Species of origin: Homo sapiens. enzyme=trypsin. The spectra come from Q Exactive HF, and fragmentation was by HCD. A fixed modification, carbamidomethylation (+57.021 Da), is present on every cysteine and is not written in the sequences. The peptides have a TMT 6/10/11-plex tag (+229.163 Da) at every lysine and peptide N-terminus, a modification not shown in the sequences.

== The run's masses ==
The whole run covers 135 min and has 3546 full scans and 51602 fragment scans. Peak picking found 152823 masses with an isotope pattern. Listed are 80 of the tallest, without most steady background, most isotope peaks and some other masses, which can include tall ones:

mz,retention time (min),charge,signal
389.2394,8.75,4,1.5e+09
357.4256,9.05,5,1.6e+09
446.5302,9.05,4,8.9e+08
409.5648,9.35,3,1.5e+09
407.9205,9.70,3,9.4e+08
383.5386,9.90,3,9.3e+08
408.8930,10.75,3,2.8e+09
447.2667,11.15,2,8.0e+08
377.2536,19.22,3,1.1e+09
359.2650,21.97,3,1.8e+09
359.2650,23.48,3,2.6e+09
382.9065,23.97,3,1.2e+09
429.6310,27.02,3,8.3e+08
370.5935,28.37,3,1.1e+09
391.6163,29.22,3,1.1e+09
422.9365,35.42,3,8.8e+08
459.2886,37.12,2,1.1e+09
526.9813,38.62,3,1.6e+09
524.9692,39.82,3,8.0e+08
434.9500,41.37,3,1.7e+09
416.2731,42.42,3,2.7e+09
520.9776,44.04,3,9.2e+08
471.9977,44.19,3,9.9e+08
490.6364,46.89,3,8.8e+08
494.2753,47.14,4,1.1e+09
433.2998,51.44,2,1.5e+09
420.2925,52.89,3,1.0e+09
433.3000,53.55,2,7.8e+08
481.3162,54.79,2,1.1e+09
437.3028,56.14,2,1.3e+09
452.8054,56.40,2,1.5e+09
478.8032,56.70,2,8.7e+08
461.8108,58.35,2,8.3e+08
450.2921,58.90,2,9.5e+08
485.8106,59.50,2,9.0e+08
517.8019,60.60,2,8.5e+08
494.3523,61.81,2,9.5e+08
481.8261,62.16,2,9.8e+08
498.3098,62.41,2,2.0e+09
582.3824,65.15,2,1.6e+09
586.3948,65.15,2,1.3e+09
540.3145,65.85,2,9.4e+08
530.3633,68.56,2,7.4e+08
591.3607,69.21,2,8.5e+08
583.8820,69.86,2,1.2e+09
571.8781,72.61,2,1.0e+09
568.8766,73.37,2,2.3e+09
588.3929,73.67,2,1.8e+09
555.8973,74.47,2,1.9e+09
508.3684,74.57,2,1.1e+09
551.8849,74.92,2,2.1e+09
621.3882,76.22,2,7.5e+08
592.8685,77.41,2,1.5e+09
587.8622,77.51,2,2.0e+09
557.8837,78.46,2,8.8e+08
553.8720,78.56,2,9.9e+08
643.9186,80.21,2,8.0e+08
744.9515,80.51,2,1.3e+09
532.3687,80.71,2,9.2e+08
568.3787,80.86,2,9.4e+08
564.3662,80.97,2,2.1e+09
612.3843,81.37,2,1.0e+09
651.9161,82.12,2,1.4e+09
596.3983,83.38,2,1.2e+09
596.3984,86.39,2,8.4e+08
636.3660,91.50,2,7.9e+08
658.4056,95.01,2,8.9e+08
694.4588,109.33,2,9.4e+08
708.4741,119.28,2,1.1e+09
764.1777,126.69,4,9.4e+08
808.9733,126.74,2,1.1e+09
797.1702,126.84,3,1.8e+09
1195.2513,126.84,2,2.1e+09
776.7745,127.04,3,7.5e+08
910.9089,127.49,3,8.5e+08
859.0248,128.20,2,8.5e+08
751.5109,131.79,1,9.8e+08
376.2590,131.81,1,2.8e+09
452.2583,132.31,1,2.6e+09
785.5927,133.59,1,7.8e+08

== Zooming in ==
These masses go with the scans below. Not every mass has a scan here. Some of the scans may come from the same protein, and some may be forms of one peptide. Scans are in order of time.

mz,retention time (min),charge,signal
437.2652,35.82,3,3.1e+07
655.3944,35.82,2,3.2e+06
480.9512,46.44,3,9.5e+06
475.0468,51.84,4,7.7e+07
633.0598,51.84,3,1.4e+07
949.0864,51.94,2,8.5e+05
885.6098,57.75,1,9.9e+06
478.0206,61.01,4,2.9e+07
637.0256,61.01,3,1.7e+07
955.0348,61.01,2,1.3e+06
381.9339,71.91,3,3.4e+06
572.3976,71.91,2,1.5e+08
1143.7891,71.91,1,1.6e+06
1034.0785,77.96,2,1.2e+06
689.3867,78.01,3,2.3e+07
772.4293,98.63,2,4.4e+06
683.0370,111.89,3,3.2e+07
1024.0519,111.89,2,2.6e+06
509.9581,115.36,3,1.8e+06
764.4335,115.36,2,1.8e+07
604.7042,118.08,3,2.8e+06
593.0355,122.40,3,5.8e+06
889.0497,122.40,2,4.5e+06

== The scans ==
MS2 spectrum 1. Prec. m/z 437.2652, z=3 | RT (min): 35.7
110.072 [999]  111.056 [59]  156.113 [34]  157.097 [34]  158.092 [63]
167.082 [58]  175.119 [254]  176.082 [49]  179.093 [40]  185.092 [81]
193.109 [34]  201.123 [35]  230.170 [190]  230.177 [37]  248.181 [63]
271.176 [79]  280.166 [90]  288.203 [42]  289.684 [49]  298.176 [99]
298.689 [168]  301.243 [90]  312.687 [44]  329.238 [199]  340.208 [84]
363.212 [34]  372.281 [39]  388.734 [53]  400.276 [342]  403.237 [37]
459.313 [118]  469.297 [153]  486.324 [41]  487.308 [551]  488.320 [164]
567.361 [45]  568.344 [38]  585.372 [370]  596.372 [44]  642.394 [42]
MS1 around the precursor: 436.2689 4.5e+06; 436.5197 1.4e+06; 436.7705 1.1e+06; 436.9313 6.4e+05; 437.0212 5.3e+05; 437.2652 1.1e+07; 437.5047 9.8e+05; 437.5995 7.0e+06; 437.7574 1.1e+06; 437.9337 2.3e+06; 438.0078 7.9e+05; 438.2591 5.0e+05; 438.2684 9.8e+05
Peak labels:
175.12,y1 +R
288.20,y2 +L
488.32,y4 +SL
585.37,y5 +P
329.24,b1 +V
400.28,b2 +A
487.31,b3 +S
312.69,b4++ +H
363.21,b5++ +T
158.09,y1-NH3
271.18,y2-NH3
567.36,y5-H2O
403.24,y7-H2O++
469.30,b3-H2O
301.24,a1
372.28,a2
459.31,a3
157.10,internal-PS-CO
167.08,internal-PS-H2O
185.09,internal-PS
201.12,internal-SL
280.17,internal-PSL-H2O
298.18,internal-PSL
110.07,imm H
230.17,cleaved tag
Possible sequences:
* VASHTPSLLR (prob. 99%)

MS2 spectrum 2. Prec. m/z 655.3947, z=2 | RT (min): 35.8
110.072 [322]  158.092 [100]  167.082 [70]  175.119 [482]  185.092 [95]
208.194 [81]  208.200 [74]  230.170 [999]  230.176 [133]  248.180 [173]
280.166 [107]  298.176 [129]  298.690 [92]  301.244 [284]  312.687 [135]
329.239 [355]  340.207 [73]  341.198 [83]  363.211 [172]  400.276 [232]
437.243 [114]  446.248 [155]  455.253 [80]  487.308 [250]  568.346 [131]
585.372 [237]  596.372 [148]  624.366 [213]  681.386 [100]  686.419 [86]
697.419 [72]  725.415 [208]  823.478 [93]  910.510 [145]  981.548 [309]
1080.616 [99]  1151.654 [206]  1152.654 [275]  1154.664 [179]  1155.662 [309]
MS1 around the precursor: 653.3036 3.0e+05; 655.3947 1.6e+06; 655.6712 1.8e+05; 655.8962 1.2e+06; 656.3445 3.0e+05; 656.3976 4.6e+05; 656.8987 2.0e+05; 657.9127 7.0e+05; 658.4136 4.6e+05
Same neutral mass as scan 1, at another charge and at about the same time. Recurring here: scan 1's b1, b2, b3, b5++, y1 and y5.
Peak labels:
175.12,y1 +R
585.37,y5
686.42,y6 +T
823.48,y7 +H
910.51,y8 +S
981.55,y9 +A
329.24,b1 +V
400.28,b2 +A
487.31,b3 +S
624.37,b4 +H
725.42,b5 +T
363.21,b5++
455.25,b7++ +PS
158.09,y1-NH3
446.25,b7-H2O++
301.24,a1
596.37,a4
697.42,a5
167.08,internal-PS-H2O
185.09,internal-PS
280.17,internal-PSL-H2O
298.18,internal-PSL
110.07,imm H
230.17,cleaved tag
Possible sequences:
* VASHTPSLLR (prob. 99%)

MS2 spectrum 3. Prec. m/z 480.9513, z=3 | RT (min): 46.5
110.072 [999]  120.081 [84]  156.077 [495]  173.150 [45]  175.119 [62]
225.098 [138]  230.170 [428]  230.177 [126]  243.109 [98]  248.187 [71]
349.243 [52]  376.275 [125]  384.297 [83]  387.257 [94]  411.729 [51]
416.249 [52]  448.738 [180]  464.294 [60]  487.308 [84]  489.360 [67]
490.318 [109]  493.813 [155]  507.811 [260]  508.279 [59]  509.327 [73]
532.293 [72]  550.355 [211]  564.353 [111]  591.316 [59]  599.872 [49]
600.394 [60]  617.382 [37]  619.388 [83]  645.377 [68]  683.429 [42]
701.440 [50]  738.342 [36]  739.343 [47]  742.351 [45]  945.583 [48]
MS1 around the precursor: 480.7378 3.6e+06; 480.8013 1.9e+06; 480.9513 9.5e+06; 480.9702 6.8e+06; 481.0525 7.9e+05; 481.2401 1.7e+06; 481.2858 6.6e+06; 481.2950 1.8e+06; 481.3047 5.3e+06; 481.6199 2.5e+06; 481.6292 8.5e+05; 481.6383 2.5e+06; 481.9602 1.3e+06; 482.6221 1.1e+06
Peak labels:
156.08,y1 +H
243.11,y2 +S
416.25,b1 +W
387.26,b2++ +K
464.29,b4++ +PG
507.81,b5++ +S
564.35,b6++ +L
599.87,b7++ +A
225.10,y2-H2O
110.07,imm H
230.17,cleaved tag
Possible sequences:
* WKPGSLASH (prob. 99%)

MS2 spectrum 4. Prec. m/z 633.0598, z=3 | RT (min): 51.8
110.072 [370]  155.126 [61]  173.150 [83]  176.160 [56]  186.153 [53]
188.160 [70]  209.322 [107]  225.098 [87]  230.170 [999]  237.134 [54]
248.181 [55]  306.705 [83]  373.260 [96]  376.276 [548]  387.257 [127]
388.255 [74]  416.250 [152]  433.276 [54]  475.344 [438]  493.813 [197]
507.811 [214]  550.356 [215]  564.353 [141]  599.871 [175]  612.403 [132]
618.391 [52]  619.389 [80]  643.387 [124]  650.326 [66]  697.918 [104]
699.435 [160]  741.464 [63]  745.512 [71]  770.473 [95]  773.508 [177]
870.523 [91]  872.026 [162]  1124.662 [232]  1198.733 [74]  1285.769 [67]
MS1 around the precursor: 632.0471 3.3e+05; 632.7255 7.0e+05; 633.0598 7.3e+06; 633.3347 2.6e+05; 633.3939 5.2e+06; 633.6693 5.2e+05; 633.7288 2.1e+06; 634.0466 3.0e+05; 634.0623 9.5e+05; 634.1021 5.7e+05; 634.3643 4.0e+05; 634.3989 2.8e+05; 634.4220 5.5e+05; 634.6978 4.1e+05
Compared with scan 3, the neutral mass is about 456.33 Da heavier. Recurring here: that scan's b1, b2++, b5++, b6++ and b7++. Shifted by that mass: scan 3's y1 to 612.40 (y3 here), y2 to 699.44 (y4 here).
Peak labels:
376.28,y1 +K
475.34,y2 +V
612.40,y3 +H
306.71,y3++
699.44,y4 +S
770.47,y5 +A
1124.66,y9
741.46,y10++ +K
416.25,b1 +W
773.51,b2 +K
387.26,b2++
507.81,b5++ +PGS
564.35,b6++ +L
1198.73,b7 +A
599.87,b7++
1285.77,b8 +S
643.39,b8++
433.28,y6-H2O++
388.26,a1
745.51,a2
225.10,internal-SH
237.13,internal-HV
110.07,imm H
230.17,cleaved tag
Possible sequences:
* WKPGSLASHVK (prob. 99%)

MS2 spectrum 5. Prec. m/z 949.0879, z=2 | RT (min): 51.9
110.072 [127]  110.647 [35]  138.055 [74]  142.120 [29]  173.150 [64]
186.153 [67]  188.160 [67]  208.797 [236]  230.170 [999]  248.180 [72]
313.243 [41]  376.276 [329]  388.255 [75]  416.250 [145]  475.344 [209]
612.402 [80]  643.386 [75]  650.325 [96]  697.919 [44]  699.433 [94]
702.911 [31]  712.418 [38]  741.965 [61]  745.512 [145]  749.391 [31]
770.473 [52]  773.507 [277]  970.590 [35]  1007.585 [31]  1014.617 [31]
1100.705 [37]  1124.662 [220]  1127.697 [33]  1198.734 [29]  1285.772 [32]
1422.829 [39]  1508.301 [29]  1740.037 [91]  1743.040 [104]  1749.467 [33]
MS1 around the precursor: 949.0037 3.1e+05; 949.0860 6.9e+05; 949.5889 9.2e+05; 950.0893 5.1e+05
Same neutral mass as scan 4, in a different charge state and at about the same time. The peaks in common include that scan's b8, b8++, y1, y2, y3, y4, y5 and y9.
Peak labels:
376.28,y1 +K
475.34,y2 +V
612.40,y3 +H
699.43,y4 +S
770.47,y5 +A
970.59,y7 +SL
1124.66,y9 +PG
416.25,b1 +W
773.51,b2 +K
1014.62,b5 +PGS
1127.70,b6 +L
1198.73,b7 +A
1285.77,b8 +S
643.39,b8++
1422.83,b9 +H
702.91,b9-H2O++
388.26,a1
745.51,a2
110.07,imm H
230.17,cleaved tag
Possible sequences:
* WKPGSLASHVK (prob. 99%)

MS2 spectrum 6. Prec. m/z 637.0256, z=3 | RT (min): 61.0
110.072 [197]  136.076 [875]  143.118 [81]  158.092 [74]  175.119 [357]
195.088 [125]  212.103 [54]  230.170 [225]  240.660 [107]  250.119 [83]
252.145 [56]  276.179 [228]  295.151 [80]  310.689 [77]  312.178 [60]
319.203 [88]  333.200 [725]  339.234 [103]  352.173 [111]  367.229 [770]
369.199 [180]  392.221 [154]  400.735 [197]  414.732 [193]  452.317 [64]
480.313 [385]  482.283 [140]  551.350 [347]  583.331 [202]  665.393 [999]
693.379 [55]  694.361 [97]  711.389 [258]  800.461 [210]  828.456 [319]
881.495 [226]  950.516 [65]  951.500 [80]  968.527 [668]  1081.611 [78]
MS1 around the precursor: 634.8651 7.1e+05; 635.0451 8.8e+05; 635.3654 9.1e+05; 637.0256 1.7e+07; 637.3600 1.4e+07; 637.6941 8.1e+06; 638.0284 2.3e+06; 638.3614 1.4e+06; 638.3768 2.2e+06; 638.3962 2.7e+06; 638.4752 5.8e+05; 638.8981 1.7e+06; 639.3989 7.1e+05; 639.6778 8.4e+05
Peak labels:
175.12,y1 +R
312.18,y2 +H
369.20,y3 +G
482.28,y4 +I
583.33,y5 +T
711.39,y6 +Q
881.50,y8 +GI
968.53,y9 +S
1081.61,y10 +I
367.23,b1 +H
480.31,b2 +I
240.66,b2++
551.35,b3 +A
276.18,b3++
665.39,b4 +N
333.20,b4++
828.46,b5 +Y
414.73,b5++
158.09,y1-NH3
295.15,y2-NH3
352.17,y3-NH3
693.38,y6-H2O
694.36,y6-NH3
950.52,y9-H2O
951.50,y9-NH3
339.23,a1
452.32,a2
800.46,a5
195.09,internal-GH
110.07,imm H
136.08,imm Y
230.17,cleaved tag
Possible sequences:
* HIANYISGIQTIGHR (prob. 99%)

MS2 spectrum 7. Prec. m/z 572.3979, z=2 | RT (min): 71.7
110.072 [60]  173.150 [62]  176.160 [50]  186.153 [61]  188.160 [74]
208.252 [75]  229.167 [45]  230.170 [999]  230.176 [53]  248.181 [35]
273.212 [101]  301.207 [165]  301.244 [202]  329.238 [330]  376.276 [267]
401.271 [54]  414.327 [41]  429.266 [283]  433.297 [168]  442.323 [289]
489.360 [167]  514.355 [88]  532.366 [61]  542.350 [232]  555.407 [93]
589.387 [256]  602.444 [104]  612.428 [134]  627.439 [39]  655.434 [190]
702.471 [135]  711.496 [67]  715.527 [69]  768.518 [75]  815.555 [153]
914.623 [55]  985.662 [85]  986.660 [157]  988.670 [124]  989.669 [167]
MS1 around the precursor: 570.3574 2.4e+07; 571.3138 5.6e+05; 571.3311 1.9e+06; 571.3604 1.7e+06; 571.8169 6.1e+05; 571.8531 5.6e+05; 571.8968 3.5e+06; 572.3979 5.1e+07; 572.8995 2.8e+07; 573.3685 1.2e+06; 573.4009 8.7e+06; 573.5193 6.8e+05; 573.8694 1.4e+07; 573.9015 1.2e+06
Peak labels:
376.28,y1 +K
433.30,y2 +G
532.37,y3 +V
589.39,y4 +G
702.47,y5 +I
815.56,y6 +L
329.24,b1 +V
442.32,b2 +L
555.41,b3 +I
612.43,b4 +G
711.50,b5 +V
768.52,b6 +G
514.36,y3-H2O
301.24,a1
414.33,a2
230.17,cleaved tag
Possible sequences:
* VLIGVGK (prob. 99%)

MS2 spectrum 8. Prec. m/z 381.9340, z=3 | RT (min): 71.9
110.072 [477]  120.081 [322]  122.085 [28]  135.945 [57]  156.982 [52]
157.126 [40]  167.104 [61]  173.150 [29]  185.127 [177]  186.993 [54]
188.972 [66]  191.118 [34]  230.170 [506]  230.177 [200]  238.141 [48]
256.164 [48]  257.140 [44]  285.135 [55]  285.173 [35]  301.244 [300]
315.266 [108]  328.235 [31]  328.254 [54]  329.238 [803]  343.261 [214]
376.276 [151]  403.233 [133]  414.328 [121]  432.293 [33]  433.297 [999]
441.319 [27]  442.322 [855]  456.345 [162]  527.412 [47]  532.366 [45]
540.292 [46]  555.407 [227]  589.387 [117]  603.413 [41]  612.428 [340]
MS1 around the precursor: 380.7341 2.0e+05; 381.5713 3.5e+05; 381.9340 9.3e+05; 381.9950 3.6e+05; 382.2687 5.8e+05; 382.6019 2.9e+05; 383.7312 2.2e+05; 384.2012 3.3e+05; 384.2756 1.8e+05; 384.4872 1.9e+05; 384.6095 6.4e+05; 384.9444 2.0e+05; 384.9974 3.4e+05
Same neutral mass as scan 7, in a different charge state and at about the same time. Recurring here: scan 7's b1, b2, b3, b4, y1, y2, y3 and y4.
Peak labels:
376.28,y1 +K
433.30,y2 +G
532.37,y3 +V
589.39,y4 +G
329.24,b1 +V
442.32,b2 +L
555.41,b3 +I
612.43,b4 +G
301.24,a1
414.33,a2
527.41,a3
230.17,cleaved tag
Possible sequences:
* VLIGVGK (prob. 99%)

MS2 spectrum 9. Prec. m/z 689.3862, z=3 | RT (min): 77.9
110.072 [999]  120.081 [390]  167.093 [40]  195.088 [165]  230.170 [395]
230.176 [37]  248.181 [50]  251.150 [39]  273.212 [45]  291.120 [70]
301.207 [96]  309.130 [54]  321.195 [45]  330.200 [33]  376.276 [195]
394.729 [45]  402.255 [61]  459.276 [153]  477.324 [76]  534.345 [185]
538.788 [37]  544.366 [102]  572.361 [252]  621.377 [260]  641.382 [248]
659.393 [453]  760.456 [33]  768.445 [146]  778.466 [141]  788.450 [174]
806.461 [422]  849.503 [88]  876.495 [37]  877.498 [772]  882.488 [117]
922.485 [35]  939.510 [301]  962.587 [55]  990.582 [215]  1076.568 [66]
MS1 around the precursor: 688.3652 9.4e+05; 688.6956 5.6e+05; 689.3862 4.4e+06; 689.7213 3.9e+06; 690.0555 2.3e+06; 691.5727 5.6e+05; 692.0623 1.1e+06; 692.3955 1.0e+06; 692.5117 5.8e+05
Peak labels:
376.28,y1 +K
477.32,y2 +T
534.35,y3 +G
621.38,y4 +S
768.45,y5 +F
882.49,y6 +N
939.51,y7 +G
1076.57,y8 +H
538.79,y8++
301.21,b1 +A
402.26,b2 +T
459.28,b3 +G
572.36,b4 +I
659.39,b5 +S
806.46,b6 +F
877.50,b7 +A
990.58,b8 +I
922.49,y7-NH3
641.38,b5-H2O
788.45,b6-H2O
273.21,a1
544.37,a4
778.47,a6
849.50,a7
962.59,a8
167.09,internal-HG-CO
195.09,internal-HG
251.15,internal-IH
309.13,internal-HGN
110.07,imm H
120.08,imm F
230.17,cleaved tag
Possible sequences:
* ATGISFAIHGNFSGTK (prob. 99%)

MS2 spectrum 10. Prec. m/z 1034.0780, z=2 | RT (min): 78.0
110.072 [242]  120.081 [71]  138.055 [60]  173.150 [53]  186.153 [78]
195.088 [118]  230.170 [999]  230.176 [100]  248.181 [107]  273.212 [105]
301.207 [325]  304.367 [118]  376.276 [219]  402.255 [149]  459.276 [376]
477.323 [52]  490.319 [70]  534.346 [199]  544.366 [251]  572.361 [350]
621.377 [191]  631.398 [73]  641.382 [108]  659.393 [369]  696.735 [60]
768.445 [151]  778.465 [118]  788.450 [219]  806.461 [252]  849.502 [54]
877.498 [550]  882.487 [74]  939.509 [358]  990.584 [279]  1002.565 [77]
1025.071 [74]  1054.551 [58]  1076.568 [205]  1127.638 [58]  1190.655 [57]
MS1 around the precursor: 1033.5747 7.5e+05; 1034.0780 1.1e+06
Peak labels:
376.28,y1 +K
477.32,y2 +T
534.35,y3 +G
621.38,y4 +S
768.45,y5 +F
882.49,y6 +N
939.51,y7 +G
1076.57,y8 +H
301.21,b1 +A
402.26,b2 +T
459.28,b3 +G
572.36,b4 +I
659.39,b5 +S
806.46,b6 +F
877.50,b7 +A
990.58,b8 +I
1127.64,b9 +H
641.38,b5-H2O
788.45,b6-H2O
273.21,a1
544.37,a4
631.40,a5
778.47,a6
849.50,a7
1025.07,precursor-NH3++
195.09,internal-HG
110.07,imm H
120.08,imm F
230.17,cleaved tag
Possible sequences:
* ATGISFAIHGNFSGTK selected as M+1 (prob. 99%)

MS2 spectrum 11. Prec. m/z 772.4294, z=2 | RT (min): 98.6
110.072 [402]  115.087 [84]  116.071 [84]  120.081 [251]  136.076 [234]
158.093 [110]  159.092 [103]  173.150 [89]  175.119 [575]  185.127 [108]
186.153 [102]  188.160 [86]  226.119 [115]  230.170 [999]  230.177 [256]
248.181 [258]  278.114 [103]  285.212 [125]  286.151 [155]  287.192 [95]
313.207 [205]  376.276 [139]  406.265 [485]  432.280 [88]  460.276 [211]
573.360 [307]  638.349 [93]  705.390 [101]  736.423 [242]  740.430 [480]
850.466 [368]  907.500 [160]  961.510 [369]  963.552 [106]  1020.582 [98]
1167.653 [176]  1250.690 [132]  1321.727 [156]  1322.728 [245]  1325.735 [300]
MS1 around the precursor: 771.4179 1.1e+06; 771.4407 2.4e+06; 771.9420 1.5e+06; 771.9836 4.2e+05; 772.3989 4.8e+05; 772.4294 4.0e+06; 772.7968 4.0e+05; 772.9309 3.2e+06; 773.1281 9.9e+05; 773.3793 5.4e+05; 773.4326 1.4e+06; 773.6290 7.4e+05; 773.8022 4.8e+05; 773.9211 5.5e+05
Peak labels:
175.12,y1 +R
907.50,y7
1020.58,y8 +L
1167.65,y9 +F
158.09,y1-NH3
286.15,y2-NH3
460.28,b2-CH4SO
573.36,b3-CH4SO
736.42,b4-CH4SO
850.47,b5-CH4SO
963.55,b6-CH4SO
740.43,precursor-CH4SO++
120.08,imm F
136.08,imm Y
230.17,cleaved tag
Possible sequences:
* M[+15.9949]FLYNLTLQR (prob. 90%)

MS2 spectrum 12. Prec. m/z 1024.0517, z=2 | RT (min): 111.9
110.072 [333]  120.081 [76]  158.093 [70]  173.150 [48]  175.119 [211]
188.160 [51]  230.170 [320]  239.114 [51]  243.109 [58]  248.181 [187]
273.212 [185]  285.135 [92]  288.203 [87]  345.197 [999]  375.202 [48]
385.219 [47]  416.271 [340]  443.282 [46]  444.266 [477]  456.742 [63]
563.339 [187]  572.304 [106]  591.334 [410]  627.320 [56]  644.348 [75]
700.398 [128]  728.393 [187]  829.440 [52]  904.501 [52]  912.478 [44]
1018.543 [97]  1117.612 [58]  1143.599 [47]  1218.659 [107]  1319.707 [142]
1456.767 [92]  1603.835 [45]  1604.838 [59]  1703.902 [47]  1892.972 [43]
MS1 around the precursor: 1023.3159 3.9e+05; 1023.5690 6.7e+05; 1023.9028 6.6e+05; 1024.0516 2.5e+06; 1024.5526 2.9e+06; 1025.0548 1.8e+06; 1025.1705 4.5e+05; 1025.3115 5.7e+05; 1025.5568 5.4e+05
Peak labels:
175.12,y1 +R
288.20,y2 +L
644.35,y5 +NQN
904.50,y7 +FI
1018.54,y8 +N
1117.61,y9 +V
1218.66,y10 +T
1319.71,y11 +T
1456.77,y12 +H
1603.84,y13 +F
345.20,b1 +D
444.27,b2 +V
591.33,b3 +F
728.39,b4 +H
829.44,b5 +T
1143.60,b8 +TVN
572.30,b8++
158.09,y1-NH3
385.22,y3-NH3
627.32,y5-NH3
912.48,b6-H2O
416.27,a2
563.34,a3
700.40,a4
239.11,internal-HT
243.11,internal-NQ
285.14,internal-FH
375.20,internal-NFI
110.07,imm H
120.08,imm F
230.17,cleaved tag
1604.84,y13 13C
Possible sequences:
* DVFHTTVNFINQNLR (prob. 99%)

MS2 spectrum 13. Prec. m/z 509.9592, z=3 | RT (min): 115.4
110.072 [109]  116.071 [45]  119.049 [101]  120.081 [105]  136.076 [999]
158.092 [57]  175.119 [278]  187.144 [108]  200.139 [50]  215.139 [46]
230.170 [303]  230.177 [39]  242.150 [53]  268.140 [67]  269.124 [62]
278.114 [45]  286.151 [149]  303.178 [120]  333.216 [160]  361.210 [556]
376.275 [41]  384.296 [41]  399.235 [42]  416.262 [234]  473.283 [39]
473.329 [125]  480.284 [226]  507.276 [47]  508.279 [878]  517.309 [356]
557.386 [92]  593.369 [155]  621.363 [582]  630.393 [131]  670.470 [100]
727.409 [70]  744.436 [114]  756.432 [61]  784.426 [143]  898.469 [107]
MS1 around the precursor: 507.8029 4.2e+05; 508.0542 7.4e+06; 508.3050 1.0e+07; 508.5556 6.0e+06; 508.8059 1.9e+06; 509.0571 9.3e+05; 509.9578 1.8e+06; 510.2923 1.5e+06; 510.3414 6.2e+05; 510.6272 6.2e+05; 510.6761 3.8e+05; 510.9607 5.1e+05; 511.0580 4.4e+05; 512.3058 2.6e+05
Peak labels:
175.12,y1 +R
303.18,y2 +Q
416.26,y3 +L
517.31,y4 +T
630.39,y5 +L
744.44,y6 +N
361.21,b1 +M
508.28,b2 +F
621.36,b3 +L
784.43,b4 +Y
898.47,b5 +N
158.09,y1-NH3
286.15,y2-NH3
399.24,y3-NH3
727.41,y6-NH3
333.22,a1
480.28,a2
593.37,a3
756.43,a4
187.14,internal-LT-CO
215.14,internal-LT
242.15,internal-LQ
278.11,internal-YN
120.08,imm F
136.08,imm Y
230.17,cleaved tag
Possible sequences:
* MFLYNLTLQR (prob. 99%)

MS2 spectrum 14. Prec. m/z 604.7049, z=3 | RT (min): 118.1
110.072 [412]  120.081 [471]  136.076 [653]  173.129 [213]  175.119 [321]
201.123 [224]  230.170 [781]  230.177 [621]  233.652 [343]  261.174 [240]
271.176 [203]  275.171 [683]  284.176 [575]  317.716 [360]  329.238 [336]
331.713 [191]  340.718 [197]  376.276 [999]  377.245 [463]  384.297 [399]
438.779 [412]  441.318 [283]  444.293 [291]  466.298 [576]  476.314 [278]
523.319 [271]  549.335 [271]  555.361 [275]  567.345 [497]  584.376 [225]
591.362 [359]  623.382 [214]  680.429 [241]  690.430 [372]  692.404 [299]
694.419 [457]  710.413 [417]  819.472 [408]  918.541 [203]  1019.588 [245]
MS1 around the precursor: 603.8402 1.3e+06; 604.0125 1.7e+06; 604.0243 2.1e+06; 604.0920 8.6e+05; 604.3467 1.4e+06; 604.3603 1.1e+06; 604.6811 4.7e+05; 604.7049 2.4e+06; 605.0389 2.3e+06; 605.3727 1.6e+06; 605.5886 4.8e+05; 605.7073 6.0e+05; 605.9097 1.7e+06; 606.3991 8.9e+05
Peak labels:
175.12,y1 +R
444.29,y4 +GVI
591.36,y5 +F
690.43,y6 +V
819.47,y7 +E
918.54,y8 +V
1019.59,y9 +T
623.38,y11++ +LL
329.24,b1 +V
466.30,b2 +H
233.65,b2++
567.35,b3 +T
284.18,b3++
680.43,b4 +L
340.72,b4++
271.18,y2-NH3
549.34,b3-H2O
275.17,b3-H2O++
331.71,b4-H2O++
438.78,b6-H2O++
173.13,internal-TV-CO
201.12,internal-TV
110.07,imm H
120.08,imm F
230.17,cleaved tag
Possible sequences:
* VHTLLTVEVFGVIR (prob. 99%)

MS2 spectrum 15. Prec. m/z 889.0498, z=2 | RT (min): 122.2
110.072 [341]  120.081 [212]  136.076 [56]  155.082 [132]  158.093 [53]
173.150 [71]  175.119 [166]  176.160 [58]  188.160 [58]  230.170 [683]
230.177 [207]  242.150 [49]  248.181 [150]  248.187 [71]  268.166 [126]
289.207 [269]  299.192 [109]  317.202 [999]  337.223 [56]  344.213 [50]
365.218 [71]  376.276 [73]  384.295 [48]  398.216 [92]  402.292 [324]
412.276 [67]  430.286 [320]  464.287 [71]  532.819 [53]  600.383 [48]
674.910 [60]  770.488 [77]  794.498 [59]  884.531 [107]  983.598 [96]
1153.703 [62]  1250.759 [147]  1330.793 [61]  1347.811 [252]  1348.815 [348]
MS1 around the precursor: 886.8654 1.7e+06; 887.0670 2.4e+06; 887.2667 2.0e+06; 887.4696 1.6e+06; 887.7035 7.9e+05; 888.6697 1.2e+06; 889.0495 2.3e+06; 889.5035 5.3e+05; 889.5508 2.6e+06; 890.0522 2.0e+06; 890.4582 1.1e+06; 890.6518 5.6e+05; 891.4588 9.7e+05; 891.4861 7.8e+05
Peak labels:
175.12,y1 +R
600.38,y5
770.49,y7 +GL
884.53,y8 +N
983.60,y9 +V
1153.70,y11 +GL
1250.76,y12 +P
1347.81,y13 +P
317.20,b1 +S
430.29,b2 +I
794.50,b6
158.09,y1-NH3
1330.79,y13-NH3
412.28,b2-H2O
289.21,a1
402.29,a2
155.08,internal-PG
242.15,internal-LQ
268.17,internal-PGL
365.22,internal-IPPG
464.29,internal-PPGLV
230.17,cleaved tag
1348.82,y13 13C
Possible sequences:
* SIPPGLVNGLALQLR (prob. 99%)

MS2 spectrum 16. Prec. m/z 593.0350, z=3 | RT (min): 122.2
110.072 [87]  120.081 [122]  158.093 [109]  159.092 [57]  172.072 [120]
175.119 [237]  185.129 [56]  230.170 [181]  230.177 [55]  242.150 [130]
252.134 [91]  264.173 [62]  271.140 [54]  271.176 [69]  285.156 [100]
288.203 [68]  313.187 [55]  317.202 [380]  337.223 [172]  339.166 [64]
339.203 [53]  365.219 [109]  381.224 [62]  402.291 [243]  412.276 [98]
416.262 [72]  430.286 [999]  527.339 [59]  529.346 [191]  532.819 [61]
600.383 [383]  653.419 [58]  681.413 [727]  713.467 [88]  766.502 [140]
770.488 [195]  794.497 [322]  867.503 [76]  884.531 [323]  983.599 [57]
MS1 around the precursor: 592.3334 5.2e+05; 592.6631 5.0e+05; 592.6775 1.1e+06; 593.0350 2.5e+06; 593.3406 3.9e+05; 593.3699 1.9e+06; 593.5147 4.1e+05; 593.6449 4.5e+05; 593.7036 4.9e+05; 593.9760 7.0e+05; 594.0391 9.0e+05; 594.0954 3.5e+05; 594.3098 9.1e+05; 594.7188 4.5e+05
Same neutral mass as scan 15, in a different charge state and at about the same time. The peaks in common include that scan's b1, b2, b6, y1, y5, y7, y8 and y9.
Peak labels:
175.12,y1 +R
288.20,y2 +L
416.26,y3 +Q
529.35,y4 +L
600.38,y5 +A
713.47,y6 +L
770.49,y7 +G
884.53,y8 +N
983.60,y9 +V
317.20,b1 +S
430.29,b2 +I
527.34,b3 +P
681.41,b5 +PG
794.50,b6 +L
158.09,y1-NH3
271.18,y2-NH3
867.50,y8-NH3
412.28,b2-H2O
402.29,a2
653.42,a5
766.50,a6
172.07,internal-NG
185.13,internal-LA
242.15,internal-LQ
252.13,internal-PPG
271.14,internal-VNG
285.16,internal-NGL
313.19,internal-ALQ
365.22,internal-IPPG
230.17,cleaved tag
Possible sequences:
* SIPPGLVNGLALQLR (prob. 99%)

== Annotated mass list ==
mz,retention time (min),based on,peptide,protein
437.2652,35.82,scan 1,VASHTPSLLR,BID
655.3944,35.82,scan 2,VASHTPSLLR,BID
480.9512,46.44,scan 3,WKPGSLASH,CDK1
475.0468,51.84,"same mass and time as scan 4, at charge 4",WKPGSLASHVK,CDK1
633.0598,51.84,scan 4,WKPGSLASHVK,CDK1
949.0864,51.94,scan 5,WKPGSLASHVK,CDK1
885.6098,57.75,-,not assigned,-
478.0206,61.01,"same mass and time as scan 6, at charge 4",HIANYISGIQTIGHR,SF3B3
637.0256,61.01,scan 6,HIANYISGIQTIGHR,SF3B3
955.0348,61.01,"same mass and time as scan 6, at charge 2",HIANYISGIQTIGHR,SF3B3
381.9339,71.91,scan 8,VLIGVGK,SF3B3
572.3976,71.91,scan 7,VLIGVGK,SF3B3
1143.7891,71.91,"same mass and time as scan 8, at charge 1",VLIGVGK,SF3B3
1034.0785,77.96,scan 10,ATGISFAIHGNFSGTK selected as M+1,SF3B3
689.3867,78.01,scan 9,ATGISFAIHGNFSGTK,SF3B3
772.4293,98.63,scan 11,M[+15.9949]FLYNLTLQR,SF3B3
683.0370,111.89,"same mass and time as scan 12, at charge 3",DVFHTTVNFINQNLR,BID
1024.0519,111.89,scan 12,DVFHTTVNFINQNLR,BID
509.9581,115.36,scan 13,MFLYNLTLQR,SF3B3
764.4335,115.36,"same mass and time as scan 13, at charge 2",MFLYNLTLQR,SF3B3
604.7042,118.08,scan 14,VHTLLTVEVFGVIR,SF3B3
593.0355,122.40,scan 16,SIPPGLVNGLALQLR,BID
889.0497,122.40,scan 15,SIPPGLVNGLALQLR,BID

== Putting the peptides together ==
- Scans 1, 2, 12, 15 and 16: 3 peptides of BH3-interacting domain death agonist (BID, P55957). These scans cover residues 100-114 and 159-183 of its 195 residues.
- Scans 3, 4 and 5: 2 peptides of Cyclin-dependent kinase 1 (CDK1, P06493). These scans cover residues 244-254 of its 297 residues.
- Scans 6, 7, 8, 9, 10, 11, 13 and 14: 5 peptides of Splicing factor 3B subunit 3 (SF3B3, Q15393). These scans cover residues 1-26, 50-63, 959-965 and 985-999 of its 1217 residues.